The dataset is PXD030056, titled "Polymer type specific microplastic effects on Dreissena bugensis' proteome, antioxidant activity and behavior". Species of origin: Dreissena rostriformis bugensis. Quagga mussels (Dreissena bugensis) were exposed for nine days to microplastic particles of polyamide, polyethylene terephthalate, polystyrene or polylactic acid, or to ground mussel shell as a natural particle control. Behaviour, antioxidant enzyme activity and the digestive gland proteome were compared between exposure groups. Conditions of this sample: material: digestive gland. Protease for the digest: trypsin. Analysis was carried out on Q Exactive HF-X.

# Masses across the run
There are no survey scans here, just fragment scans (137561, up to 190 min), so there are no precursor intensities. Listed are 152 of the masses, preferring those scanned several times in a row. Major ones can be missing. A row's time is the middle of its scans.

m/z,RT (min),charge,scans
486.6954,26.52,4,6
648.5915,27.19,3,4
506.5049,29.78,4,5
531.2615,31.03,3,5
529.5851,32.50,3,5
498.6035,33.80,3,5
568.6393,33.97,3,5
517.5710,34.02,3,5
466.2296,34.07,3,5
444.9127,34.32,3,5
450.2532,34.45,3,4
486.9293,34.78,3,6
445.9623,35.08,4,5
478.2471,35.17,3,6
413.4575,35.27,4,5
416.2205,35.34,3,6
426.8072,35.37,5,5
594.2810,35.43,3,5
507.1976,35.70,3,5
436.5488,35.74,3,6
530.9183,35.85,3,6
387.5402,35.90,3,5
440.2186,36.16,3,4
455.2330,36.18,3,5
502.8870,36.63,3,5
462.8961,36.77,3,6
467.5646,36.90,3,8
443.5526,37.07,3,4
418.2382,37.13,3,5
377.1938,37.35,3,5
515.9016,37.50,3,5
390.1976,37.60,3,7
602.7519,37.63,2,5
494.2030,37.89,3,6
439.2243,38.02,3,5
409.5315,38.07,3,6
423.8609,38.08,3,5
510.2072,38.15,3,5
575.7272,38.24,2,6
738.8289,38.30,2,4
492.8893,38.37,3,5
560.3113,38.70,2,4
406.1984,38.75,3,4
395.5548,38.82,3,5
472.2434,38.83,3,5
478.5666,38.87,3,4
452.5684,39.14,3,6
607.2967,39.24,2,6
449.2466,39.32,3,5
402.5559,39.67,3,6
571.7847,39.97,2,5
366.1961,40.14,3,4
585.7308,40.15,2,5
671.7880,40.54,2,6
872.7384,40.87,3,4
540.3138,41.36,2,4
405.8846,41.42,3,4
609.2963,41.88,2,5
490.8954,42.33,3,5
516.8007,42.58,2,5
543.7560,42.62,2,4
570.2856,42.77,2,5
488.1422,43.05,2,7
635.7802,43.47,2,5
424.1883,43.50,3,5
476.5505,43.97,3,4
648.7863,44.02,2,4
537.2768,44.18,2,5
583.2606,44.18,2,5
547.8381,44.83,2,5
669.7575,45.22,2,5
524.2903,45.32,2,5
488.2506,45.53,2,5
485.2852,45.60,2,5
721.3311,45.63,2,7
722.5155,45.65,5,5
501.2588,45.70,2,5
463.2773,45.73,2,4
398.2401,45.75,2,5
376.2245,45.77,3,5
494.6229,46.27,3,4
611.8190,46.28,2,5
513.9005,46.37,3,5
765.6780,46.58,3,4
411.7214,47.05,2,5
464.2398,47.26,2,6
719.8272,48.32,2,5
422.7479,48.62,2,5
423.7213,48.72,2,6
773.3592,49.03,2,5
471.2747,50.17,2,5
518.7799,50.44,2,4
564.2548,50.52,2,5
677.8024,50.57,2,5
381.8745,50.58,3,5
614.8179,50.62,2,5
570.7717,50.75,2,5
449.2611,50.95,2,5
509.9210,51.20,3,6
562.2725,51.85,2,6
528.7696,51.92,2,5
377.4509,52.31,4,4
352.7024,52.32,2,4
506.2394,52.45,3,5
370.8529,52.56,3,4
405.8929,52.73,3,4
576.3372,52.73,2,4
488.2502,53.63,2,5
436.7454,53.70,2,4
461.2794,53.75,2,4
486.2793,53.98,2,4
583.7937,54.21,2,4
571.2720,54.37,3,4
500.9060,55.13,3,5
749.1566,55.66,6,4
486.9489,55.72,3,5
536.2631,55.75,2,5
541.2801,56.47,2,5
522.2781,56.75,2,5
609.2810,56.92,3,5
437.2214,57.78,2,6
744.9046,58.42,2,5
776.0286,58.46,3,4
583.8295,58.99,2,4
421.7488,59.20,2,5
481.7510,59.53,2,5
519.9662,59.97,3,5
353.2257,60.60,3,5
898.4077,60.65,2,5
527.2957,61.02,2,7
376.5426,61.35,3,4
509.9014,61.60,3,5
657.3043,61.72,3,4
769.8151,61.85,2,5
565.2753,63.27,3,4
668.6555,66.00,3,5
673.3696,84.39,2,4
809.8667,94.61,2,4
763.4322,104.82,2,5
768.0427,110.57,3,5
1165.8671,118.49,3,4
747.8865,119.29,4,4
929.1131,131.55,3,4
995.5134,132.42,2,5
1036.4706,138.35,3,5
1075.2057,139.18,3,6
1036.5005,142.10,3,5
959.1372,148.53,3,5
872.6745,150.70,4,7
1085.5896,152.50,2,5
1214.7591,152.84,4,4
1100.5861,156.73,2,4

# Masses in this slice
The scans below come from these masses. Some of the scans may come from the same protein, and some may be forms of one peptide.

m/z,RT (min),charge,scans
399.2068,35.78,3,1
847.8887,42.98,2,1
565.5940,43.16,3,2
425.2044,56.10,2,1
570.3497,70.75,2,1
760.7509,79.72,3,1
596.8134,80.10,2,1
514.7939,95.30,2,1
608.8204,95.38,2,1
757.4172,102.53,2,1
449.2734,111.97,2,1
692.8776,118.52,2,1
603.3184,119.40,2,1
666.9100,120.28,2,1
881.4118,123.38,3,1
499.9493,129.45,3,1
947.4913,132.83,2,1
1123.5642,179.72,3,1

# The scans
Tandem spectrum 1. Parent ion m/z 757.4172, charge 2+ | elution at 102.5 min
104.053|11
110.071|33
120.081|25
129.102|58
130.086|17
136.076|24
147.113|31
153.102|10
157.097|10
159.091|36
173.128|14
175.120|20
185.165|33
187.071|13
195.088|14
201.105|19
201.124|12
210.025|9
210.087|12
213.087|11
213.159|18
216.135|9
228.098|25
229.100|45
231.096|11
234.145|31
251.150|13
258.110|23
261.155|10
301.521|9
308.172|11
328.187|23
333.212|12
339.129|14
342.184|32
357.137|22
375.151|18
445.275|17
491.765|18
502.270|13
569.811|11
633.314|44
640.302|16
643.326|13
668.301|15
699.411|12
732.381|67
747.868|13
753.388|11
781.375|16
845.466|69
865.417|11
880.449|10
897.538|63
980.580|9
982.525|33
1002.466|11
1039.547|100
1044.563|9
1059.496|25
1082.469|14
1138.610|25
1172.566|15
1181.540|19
Putative peptide: LVDAAM[Oxidation]PELLANIK
Posterior probability: 0.90
Not ruled out: n/a
Source protein: Malate dehydrogenase (DPMN_015917, A0A9D4S426, Dreissena polymorpha)
Assignments: 104.053: immonium M, 129.102: y1-H2O, 130.086: y1-NH3, 147.113: y1, 185.165: a2, 213.159: b2, 328.187: b3, 445.275: y4, 897.538: y8, 980.580: y9-CH4SO, 1044.563: y9

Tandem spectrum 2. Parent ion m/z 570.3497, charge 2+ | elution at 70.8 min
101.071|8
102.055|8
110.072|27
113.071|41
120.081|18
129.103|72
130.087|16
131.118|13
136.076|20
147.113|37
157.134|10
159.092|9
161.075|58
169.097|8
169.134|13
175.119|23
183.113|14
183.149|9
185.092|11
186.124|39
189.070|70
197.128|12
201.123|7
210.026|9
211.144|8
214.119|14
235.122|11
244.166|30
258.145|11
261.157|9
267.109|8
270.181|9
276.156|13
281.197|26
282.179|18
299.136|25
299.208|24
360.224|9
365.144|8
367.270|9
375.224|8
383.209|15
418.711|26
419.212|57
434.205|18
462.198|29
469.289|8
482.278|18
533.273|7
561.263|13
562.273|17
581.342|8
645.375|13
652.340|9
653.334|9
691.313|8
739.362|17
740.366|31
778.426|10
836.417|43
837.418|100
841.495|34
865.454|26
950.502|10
Putative peptide: GKLPVWVVNK
Posterior probability: 0.99
Not ruled out: n/a
Source protein: START domain-containing protein 10 (DPMN_109770, A0A9D4QNC4, Dreissena polymorpha)
Assignments: 129.103: y1-H2O, 130.087: y1-NH3, 147.113: y1, 159.092: immonium W, 169.097: b2-NH3, 186.124: b2, 261.157: y2, 281.197: b3-H2O, 282.179: b3-NH3, 299.208: b3, 360.224: y3, 645.375: y5, 841.495: y7

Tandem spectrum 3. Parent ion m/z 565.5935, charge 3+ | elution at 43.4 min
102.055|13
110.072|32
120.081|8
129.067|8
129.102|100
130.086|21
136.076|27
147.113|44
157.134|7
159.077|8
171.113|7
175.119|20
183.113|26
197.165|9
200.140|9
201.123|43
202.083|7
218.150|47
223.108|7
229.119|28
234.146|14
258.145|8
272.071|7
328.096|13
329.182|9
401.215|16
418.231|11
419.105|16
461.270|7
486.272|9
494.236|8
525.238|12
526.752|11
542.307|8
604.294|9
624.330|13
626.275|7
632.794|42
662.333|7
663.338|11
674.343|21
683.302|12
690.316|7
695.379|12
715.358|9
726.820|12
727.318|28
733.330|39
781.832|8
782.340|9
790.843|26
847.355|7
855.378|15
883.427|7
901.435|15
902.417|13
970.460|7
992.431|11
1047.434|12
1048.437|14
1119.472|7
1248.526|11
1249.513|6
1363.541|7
Putative peptide: LDSNPDREYGEAEAK at M+1
Posterior probability: 0.99
Not ruled out: n/a
Source protein: UBC core domain-containing protein (DPMN_176480, A0A9D4IJ86, Dreissena polymorpha)
Assignments: 102.055: immonium E, 129.102: y1-H2O, 130.086: y1-NH3, 136.076: immonium Y, 147.113: y1, 200.140: y2-H2O, 201.123: a2, 218.150: y2, 229.119: b2, 329.182: y3-H2O, 418.231: y4, 526.752: y9(2+), 604.294: y6, 632.794: y11(2+), 733.330: y13(2+), 790.843: y14(2+)

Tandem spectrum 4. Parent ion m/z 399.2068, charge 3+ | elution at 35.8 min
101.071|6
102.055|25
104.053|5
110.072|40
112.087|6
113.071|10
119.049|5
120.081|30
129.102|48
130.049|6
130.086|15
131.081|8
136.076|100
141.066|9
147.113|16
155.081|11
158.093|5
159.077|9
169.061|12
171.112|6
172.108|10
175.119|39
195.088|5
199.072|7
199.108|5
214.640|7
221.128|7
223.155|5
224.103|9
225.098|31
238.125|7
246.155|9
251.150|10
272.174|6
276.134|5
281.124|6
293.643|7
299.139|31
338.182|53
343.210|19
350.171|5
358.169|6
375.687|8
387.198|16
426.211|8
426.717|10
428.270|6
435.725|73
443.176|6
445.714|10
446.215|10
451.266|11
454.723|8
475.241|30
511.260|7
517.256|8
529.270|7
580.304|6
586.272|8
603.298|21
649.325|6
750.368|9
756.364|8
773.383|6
Putative peptide: SHILESEGPAR
Posterior probability: 0.99
Not ruled out: n/a
Source protein: TIP41-like protein (DPMN_054591, A0A9D4CQ58, Dreissena polymorpha)
Assignments: 102.055: immonium E, 110.072: immonium H, 112.087: immonium R-NH3, 158.093: y1-NH3, 172.108: y3(2+), 175.119: y1, 225.098: b2, 246.155: y2, 338.182: b3, 343.210: y3, 451.266: b4, 529.270: y5, 580.304: b5, 649.325: b6-H2O

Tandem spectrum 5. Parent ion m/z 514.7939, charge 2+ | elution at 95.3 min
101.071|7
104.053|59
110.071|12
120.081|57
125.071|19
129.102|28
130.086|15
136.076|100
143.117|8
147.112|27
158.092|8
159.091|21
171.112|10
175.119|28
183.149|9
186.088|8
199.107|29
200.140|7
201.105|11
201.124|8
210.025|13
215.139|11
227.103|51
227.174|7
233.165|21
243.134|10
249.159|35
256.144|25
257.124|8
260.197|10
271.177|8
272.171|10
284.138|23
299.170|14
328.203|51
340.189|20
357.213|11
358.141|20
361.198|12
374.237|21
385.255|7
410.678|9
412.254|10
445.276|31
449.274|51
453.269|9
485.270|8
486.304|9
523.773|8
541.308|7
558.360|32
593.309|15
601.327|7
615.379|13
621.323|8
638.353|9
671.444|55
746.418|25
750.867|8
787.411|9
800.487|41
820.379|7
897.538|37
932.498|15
Against scan 1, the neutral mass is about 485.25 Da lighter. The peaks in common include that scan's y1, y4 and y8.
Putative peptide: MPELLANIK
Posterior probability: 0.99
Not ruled out: n/a
Source protein: Malate dehydrogenase (DPMN_015917, A0A9D4S426, Dreissena polymorpha)
Assignments: 104.053: immonium M, 129.102: y1-H2O, 130.086: y1-NH3, 147.112: y1, 201.105: a2, 260.197: y2, 299.170: int LAN, 340.189: int PEL, 357.213: y3-NH3, 358.141: b3, 374.237: y3, 412.254: int LLAN, 445.276: y4, 449.274: y8(2+), 453.269: int PELL, 558.360: y5, 638.353: int PELLAN, 671.444: y6, 800.487: y7, 897.538: y8

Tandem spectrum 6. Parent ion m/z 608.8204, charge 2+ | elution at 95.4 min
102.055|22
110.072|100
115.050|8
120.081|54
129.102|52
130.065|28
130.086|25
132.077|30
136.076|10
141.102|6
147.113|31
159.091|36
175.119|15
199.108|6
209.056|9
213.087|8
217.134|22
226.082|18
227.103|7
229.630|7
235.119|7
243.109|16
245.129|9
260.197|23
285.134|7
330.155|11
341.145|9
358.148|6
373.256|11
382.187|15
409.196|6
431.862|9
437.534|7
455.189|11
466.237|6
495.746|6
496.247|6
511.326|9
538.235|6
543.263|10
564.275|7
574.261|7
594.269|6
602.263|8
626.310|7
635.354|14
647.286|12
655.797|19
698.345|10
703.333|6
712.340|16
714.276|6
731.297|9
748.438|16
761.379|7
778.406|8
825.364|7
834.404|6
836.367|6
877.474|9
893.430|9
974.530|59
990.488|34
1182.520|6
Putative peptide: NQPEIFDVVR
Posterior probability: 0.99
Not ruled out: n/a
Source protein: Glycosyl hydrolase family 13 catalytic domain-containing protein (DPMN_104583, A0A9D4K069, Dreissena polymorpha)
Assignments: 102.055: immonium E, 120.081: immonium F, 175.119: y1, 226.082: b2-NH3, 243.109: b2, 373.256: y3, 564.275: b5-H2O, 635.354: y5, 748.438: y6, 877.474: y7, 974.530: y8

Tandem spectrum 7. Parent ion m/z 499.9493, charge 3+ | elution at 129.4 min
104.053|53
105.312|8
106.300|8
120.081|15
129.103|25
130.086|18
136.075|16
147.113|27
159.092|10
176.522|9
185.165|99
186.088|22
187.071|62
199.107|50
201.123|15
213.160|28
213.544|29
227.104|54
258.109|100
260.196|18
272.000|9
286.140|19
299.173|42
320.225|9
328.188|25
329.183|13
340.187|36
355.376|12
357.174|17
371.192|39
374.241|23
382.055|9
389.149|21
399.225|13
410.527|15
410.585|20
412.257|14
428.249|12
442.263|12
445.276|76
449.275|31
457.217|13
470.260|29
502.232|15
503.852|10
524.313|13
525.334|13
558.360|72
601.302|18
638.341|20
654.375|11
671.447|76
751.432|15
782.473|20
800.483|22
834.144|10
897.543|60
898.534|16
Relative to scan 1, the neutral mass is about 15.99 Da lighter. The peaks in common include that scan's b2, b3, y1, y4 and y8.
Putative peptide: LVDAAMPELLANIK
Posterior probability: 0.99
Not ruled out: n/a
Source protein: Malate dehydrogenase (DPMN_015917, A0A9D4S426, Dreissena polymorpha)
Assignments: 104.053: immonium M, 129.103: y1-H2O, 130.086: y1-NH3, 147.113: y1, 185.165: a2, 186.088: int AN, 187.071: int DA, 199.107: int PE-CO, 213.160: b2, 227.104: int PE, 258.109: int DAA, 260.196: y2, 286.140: int VDA, 299.173: int LAN, 328.188: b3, 340.187: int PEL, 374.241: y3, 389.149: int DAAM, 399.225: b4, 412.257: int LLAN, 428.249: y4-NH3, 442.263: a5, 445.276: y4, 449.275: y8(2+), 470.260: b5, 558.360: y5, 601.302: b6, 671.447: y6, 782.473: y7-H2O, 800.483: y7, 897.543: y8

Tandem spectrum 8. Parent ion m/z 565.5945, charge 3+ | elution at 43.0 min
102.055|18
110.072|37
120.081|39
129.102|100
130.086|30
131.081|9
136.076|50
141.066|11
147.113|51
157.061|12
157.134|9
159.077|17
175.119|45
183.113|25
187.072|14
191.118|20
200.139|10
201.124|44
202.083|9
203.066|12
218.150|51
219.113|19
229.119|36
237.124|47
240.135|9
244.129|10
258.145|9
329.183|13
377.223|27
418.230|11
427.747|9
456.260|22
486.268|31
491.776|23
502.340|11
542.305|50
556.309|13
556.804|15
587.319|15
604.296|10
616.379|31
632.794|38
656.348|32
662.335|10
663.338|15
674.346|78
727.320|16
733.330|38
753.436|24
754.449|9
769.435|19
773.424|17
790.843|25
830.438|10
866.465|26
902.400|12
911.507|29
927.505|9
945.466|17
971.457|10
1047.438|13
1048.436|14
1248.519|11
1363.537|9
Putative peptide: LDSNPDREYGEAEAK at M+1
Posterior probability: 0.99
Not ruled out: n/a
Source protein: UBC core domain-containing protein (DPMN_176480, A0A9D4IJ86, Dreissena polymorpha)
Assignments: 102.055: immonium E, 129.102: y1-H2O, 130.086: y1-NH3, 136.076: immonium Y, 147.113: y1, 200.139: y2-H2O, 201.124: a2, 218.150: y2, 229.119: b2, 329.183: y3-H2O, 418.230: y4, 604.296: y6, 632.794: y11(2+), 733.330: y13(2+), 790.843: y14(2+)

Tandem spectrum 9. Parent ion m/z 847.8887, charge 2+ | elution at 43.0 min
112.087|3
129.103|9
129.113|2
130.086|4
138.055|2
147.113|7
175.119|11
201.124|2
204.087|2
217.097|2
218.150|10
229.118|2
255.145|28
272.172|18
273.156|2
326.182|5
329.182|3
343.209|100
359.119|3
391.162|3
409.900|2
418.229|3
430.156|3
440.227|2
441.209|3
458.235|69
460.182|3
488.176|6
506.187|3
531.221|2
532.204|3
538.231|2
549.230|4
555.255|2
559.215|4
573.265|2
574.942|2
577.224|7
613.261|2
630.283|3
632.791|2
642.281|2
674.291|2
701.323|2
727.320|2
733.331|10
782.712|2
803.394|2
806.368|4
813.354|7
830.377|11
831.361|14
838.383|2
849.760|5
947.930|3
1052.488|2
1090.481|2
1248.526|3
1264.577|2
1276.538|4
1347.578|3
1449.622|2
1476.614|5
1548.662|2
Putative peptide: LDSNPDREYGEAEAK at M+1
Posterior probability: 0.90
Not ruled out: n/a
Source protein: UBC core domain-containing protein (DPMN_176480, A0A9D4IJ86, Dreissena polymorpha)
Assignments: 112.087: immonium R-NH3, 129.103: y1-H2O, 129.113: immonium R, 130.086: y1-NH3, 147.113: y1, 201.124: a2, 218.150: y2, 229.118: b2, 329.182: y3-H2O, 418.229: y4, 632.791: y11(2+), 642.281: b6, 674.291: b12(2+), 733.331: y13(2+), 838.383: precursor-H2O(2+), 1052.488: y9, 1090.481: b9, 1264.577: y11, 1276.538: b11, 1347.578: b12, 1476.614: b13

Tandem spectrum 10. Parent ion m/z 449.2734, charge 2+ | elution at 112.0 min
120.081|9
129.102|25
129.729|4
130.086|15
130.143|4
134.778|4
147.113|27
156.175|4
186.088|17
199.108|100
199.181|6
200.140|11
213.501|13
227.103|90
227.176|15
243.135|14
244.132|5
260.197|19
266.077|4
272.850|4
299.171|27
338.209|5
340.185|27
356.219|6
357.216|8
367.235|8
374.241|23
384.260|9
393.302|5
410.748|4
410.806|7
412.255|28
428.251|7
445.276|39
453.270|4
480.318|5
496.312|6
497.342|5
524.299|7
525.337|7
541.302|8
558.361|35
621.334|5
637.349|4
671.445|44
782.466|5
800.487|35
Relative to scan 5, this peptide measures about 131.04 Da lighter. Shared peaks include that scan's y1, y2, y3, y4, y5, y6 and y7. Moved by the same mass: scan 5's b3 to 227.103 (b2 here).
Putative peptide: PELLANIK
Posterior probability: 0.99
Not ruled out: n/a
Source protein: Malate dehydrogenase (DPMN_015917, A0A9D4S426, Dreissena polymorpha)
Assignments: 129.102: y1-H2O, 130.086: y1-NH3, 147.113: y1, 186.088: int AN, 199.108: a2, 199.181: int LL-CO, 227.103: b2, 227.176: int LL, 243.135: int EL, 260.197: y2, 299.171: int LAN, 338.209: int ELL-H2O, 340.185: b3, 356.219: int ELL, 357.216: y3-NH3, 374.241: y3, 412.255: int LLAN, 428.251: y4-NH3, 445.276: y4, 453.270: b4, 558.361: y5, 671.445: y6, 800.487: y7

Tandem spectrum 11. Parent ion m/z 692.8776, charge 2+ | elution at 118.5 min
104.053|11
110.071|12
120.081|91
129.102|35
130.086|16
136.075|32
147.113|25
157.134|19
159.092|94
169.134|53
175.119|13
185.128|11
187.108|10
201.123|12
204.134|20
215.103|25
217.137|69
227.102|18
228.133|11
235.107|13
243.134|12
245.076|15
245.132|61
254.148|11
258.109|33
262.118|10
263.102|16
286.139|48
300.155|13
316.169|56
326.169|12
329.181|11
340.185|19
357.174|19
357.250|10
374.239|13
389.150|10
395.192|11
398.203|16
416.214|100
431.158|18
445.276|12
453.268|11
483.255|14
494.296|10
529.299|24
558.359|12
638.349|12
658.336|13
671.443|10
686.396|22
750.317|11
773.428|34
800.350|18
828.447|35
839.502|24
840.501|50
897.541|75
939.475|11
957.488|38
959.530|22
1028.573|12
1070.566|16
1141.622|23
Compared with scan 7, the neutral mass is about 113.09 Da lighter. The peaks in common include that scan's y1, y3, y4, y5, y6 and y8. Shifted by that mass: that scan's b3 to 215.103 (b2 here), b4 to 286.139 (b3 here), b5 to 357.174 (b4 here).
Putative peptide: VDAAMPELLANIK
Posterior probability: 0.99
Not ruled out: n/a
Source protein: Malate dehydrogenase (DPMN_015917, A0A9D4S426, Dreissena polymorpha)
Assignments: 104.053: immonium M, 129.102: y1-H2O, 130.086: y1-NH3, 147.113: y1, 187.108: a2, 215.103: b2, 286.139: b3, 329.181: a4, 357.174: b4, 374.239: y3, 445.276: y4, 558.359: y5, 671.443: y6, 897.541: y8, 1028.573: y9

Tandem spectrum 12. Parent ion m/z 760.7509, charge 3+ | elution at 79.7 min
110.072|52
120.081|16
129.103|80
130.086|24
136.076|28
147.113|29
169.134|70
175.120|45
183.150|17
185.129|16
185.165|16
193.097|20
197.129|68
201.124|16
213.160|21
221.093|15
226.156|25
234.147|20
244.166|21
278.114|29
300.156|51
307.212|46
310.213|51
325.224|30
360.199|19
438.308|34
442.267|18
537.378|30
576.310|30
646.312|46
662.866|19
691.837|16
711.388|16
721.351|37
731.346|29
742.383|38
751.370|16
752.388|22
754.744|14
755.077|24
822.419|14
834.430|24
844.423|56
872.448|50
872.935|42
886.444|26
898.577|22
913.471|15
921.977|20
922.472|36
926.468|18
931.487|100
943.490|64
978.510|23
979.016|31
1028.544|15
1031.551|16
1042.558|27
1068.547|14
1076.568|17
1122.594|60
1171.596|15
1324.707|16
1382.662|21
Putative peptide: KPVLVTFIAQDHPIGTTNNSK
Posterior probability: 0.50
Not ruled out: KPVLVTFLAQDHPIGTTNNSK 0.50
Source protein: Peptidase C14 caspase domain-containing protein (DPMN_182356, A0A9D4DFB3, Dreissena polymorpha)
Assignments, taking the likeliest candidate: 110.072: immonium H, 120.081: immonium F, 129.103: y1-H2O, 130.086: y1-NH3, 147.113: y1, 226.156: b2, 234.147: y2, 307.212: b3-H2O, 310.213: int PVL, 325.224: b3, 438.308: b4, 537.378: b5, 646.312: y6-H2O, 691.837: y13(2+), 721.351: y7, 754.744: precursor-H2O(3+), 755.077: precursor-NH3(3+), 834.430: y8, 872.448: y16(2+), 898.577: b8, 913.471: y9-H2O, 921.977: y17(2+), 922.472: y17(2+) 13C, 931.487: y9, 978.510: y18(2+), 979.016: y18(2+) 13C, 1068.547: y10, 1076.568: y20(2+), 1382.662: y13

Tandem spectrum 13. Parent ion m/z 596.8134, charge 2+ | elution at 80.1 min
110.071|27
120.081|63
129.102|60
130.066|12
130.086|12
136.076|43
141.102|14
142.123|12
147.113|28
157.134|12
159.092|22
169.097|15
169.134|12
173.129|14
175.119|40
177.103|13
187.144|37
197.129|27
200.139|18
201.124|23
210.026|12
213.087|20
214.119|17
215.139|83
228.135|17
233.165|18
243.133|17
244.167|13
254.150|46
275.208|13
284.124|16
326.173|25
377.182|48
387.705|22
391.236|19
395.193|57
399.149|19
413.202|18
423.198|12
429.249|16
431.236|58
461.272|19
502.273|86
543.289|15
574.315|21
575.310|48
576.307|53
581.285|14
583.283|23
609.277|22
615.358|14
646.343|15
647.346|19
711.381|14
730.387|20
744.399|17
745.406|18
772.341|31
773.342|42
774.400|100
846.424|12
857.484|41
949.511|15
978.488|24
Putative peptide: LTGFPTDSGLGK
Posterior probability: 0.90
Not ruled out: n/a
Source protein: UBC core domain-containing protein (DPMN_176480, A0A9D4IJ86, Dreissena polymorpha)
Assignments: 120.081: immonium F, 129.102: y1-H2O, 130.086: y1-NH3, 147.113: y1, 187.144: a2, 197.129: b2-H2O, 215.139: b2, 228.135: int GLG, 244.167: a3, 254.150: b3-H2O, 387.705: y8(2+), 461.272: y5, 774.400: y8, 978.488: y10

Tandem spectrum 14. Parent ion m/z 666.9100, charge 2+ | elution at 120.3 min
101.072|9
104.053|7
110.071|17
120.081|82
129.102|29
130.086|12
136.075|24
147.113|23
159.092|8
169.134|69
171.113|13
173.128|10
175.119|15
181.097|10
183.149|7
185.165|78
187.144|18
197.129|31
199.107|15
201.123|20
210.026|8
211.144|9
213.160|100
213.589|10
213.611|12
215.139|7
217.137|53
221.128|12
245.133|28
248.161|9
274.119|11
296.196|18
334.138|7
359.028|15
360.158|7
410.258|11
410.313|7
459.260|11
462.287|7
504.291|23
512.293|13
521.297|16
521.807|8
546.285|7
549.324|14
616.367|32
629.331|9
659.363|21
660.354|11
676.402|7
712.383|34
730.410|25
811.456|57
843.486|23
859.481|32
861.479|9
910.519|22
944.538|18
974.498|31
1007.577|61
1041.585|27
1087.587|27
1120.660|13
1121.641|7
Putative peptide: LVLPVVYSTLTK
Posterior probability: 0.99
Not ruled out: n/a
Source protein: Peptidase C14 caspase domain-containing protein (DPMN_182356, A0A9D4DFB3, Dreissena polymorpha)
Assignments: 129.102: y1-H2O, 130.086: y1-NH3, 136.075: immonium Y, 147.113: y1, 185.165: a2, 213.160: b2, 248.161: y2, 296.196: int PVV, 459.260: int PVVY, 462.287: y4, 504.291: y9(2+), 549.324: y5, 712.383: y6, 811.456: y7, 910.519: y8, 1007.577: y9, 1120.660: y10

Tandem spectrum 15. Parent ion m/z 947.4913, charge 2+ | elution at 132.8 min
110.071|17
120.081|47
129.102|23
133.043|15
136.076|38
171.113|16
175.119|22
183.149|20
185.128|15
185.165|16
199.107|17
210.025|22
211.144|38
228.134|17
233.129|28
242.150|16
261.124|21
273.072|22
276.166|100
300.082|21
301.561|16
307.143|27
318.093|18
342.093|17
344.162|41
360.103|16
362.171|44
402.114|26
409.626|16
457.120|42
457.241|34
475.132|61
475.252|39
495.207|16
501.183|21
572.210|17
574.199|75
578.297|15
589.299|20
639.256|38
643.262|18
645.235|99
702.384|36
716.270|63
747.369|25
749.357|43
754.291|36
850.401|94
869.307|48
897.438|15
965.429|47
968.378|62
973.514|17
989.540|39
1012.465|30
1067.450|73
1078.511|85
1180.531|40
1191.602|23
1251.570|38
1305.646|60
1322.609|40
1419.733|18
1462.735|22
Putative peptide: LPYTINIIDTPGFGDTR at M+1
Posterior probability: 0.35
Not ruled out: IPYTLNIIDTPGFGDTR at M+1 0.30; IPYTINIIDTPGFGDTR at M+1 0.30
Source protein: Fibronectin type-III domain-containing protein (DPMN_169774, A0A9D4ICK2, Dreissena polymorpha)
Assignments, taking the likeliest candidate: 120.081: immonium F, 136.076: immonium Y, 175.119: y1, 183.149: a2, 211.144: b2, 276.166: y2, 344.162: int PYT-H2O, 362.171: int PYT, 457.241: b4-H2O, 475.252: b4, 589.299: int PYTIN, 702.384: b6, 749.357: y7, 850.401: y8, 965.429: y9, 1078.511: y10, 1191.602: y11, 1305.646: y12

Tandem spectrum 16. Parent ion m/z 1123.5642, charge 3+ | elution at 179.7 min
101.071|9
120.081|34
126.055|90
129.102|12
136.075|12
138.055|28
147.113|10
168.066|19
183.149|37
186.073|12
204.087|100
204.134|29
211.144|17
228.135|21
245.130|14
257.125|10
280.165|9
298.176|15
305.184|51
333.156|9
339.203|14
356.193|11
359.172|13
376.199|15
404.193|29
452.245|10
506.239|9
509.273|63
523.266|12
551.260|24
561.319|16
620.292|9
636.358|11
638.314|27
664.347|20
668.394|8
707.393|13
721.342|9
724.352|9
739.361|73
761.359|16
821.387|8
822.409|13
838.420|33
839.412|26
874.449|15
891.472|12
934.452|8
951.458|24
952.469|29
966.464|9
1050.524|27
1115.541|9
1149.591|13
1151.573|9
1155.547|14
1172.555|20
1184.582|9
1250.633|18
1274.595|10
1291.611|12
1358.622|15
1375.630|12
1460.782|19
Putative peptide: not identified

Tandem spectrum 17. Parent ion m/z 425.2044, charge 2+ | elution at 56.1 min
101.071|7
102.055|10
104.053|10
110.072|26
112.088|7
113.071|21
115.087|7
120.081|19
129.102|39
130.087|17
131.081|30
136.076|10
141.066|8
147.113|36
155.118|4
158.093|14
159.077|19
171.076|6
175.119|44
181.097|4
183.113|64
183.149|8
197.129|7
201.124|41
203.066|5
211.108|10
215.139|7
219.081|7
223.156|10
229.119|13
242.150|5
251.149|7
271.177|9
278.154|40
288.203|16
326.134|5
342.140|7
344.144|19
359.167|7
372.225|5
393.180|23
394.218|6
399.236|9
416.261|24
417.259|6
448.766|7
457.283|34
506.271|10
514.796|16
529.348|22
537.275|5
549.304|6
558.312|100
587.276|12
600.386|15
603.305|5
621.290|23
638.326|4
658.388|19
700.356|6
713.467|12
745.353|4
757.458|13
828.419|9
Putative peptide: EVDIDMK
Posterior probability: 0.85
Not ruled out: n/a
Source protein: Peptidase C14 caspase domain-containing protein (DPMN_182356, A0A9D4DFB3, Dreissena polymorpha)
Assignments: 102.055: a1, 104.053: immonium M, 129.102: y1-H2O, 130.087: y1-NH3, 147.113: y1, 201.124: a2, 211.108: b2-H2O, 229.119: b2, 278.154: y2, 326.134: b3-H2O, 344.144: b3, 393.180: y3, 506.271: y4, 621.290: y5

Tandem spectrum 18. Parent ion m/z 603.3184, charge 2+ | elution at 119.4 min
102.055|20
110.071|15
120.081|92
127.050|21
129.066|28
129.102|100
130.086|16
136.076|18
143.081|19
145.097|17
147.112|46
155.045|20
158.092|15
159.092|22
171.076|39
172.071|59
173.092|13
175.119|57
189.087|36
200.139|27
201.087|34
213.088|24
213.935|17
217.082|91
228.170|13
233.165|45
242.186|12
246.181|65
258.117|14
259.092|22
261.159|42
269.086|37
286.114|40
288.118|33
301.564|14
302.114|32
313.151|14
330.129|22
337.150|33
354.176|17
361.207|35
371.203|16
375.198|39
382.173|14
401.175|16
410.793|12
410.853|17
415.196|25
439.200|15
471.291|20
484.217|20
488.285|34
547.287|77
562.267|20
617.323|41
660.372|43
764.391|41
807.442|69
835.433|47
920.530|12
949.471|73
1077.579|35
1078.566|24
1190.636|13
Putative peptide: GNNLFIWDVK
Posterior probability: 0.99
Not ruled out: n/a
Source protein: UBC core domain-containing protein (DPMN_176480, A0A9D4IJ86, Dreissena polymorpha)
Assignments: 120.081: immonium F, 129.102: y1-H2O, 130.086: y1-NH3, 147.112: y1, 155.045: b2-NH3, 159.092: immonium W, 172.071: b2, 228.170: y2-H2O, 246.181: y2, 258.117: a3, 269.086: b3-NH3, 286.114: b3, 361.207: y3, 382.173: b4-NH3, 415.196: int IWD, 547.287: y4, 562.267: int FIWD, 660.372: y5, 807.442: y6, 920.530: y7
Looks chimeric with: TDAAEELKNAFELAER/3 at m/z 602.97, with 175.119: y1, 217.082: b2, 288.118: b3, 375.198: y3, 488.285: y4, 617.323: y5, 764.391: y6, 835.433: y7, 949.471: y8

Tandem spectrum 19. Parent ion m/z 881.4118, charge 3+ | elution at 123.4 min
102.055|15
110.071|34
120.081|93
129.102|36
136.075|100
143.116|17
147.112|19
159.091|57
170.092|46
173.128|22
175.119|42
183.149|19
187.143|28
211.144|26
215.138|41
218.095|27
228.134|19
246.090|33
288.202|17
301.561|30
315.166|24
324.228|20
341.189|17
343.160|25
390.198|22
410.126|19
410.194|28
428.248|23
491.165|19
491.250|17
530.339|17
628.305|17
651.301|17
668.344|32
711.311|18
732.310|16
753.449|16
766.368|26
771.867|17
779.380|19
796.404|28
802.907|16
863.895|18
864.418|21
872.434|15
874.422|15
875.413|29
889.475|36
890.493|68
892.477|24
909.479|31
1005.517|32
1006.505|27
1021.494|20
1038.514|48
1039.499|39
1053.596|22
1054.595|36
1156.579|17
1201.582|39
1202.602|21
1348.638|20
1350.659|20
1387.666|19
Putative peptide: unknown

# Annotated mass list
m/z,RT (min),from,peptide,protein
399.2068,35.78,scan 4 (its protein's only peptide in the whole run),SHILESEGPAR,TIP41-like protein (A0A9D4CQ58) (rests on one peptide)
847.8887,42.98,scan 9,LDSNPDREYGEAEAK at M+1,UBC core domain-containing protein (A0A9D4IJ86)
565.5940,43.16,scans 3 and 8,LDSNPDREYGEAEAK at M+1,UBC core domain-containing protein (A0A9D4IJ86)
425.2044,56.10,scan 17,EVDIDMK,Peptidase C14 caspase domain-containing protein (A0A9D4DFB3)
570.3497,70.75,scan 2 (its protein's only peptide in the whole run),GKLPVWVVNK,START domain-containing protein 10 (A0A9D4QNC4) (rests on one peptide)
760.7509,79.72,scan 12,KPVLVTFIAQDHPIGTTNNSK (I or L uncertain),Peptidase C14 caspase domain-containing protein (A0A9D4DFB3)
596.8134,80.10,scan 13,LTGFPTDSGLGK,UBC core domain-containing protein (A0A9D4IJ86)
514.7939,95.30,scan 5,MPELLANIK,Malate dehydrogenase (A0A9D4S426)
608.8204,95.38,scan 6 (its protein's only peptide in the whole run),NQPEIFDVVR,Glycosyl hydrolase family 13 catalytic domain-containing protein (A0A9D4K069) (rests on one peptide)
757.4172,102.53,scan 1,LVDAAM[Oxidation]PELLANIK,Malate dehydrogenase (A0A9D4S426)
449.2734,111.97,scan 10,PELLANIK,Malate dehydrogenase (A0A9D4S426)
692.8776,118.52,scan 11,VDAAMPELLANIK,Malate dehydrogenase (A0A9D4S426)
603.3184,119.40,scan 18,GNNLFIWDVK,UBC core domain-containing protein (A0A9D4IJ86)
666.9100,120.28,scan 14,LVLPVVYSTLTK,Peptidase C14 caspase domain-containing protein (A0A9D4DFB3)
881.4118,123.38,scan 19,no label,-
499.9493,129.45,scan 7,LVDAAMPELLANIK,Malate dehydrogenase (A0A9D4S426)
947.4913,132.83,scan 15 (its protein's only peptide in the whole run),LPYTINIIDTPGFGDTR at M+1 (I or L uncertain),Fibronectin type-III domain-containing protein (A0A9D4ICK2) (rests on one peptide)
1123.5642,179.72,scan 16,no label,-

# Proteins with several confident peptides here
- Scans 1, 5, 7, 10 and 11: 4 peptides of Malate dehydrogenase (DPMN_015917, A0A9D4S426, Dreissena polymorpha). These scans cover residues 315-328 of its 337 residues.
- Scans 3, 8, 9, 13 and 18: 3 peptides of UBC core domain-containing protein (DPMN_176480, A0A9D4IJ86, Dreissena polymorpha). These scans cover residues 134-155 and 242-256 of its 268 residues.
- Scans 12, 14 and 17: 3 peptides of Peptidase C14 caspase domain-containing protein (DPMN_182356, A0A9D4DFB3, Dreissena polymorpha). These scans cover residues 26-46, 62-68 and 301-312 of its 326 residues.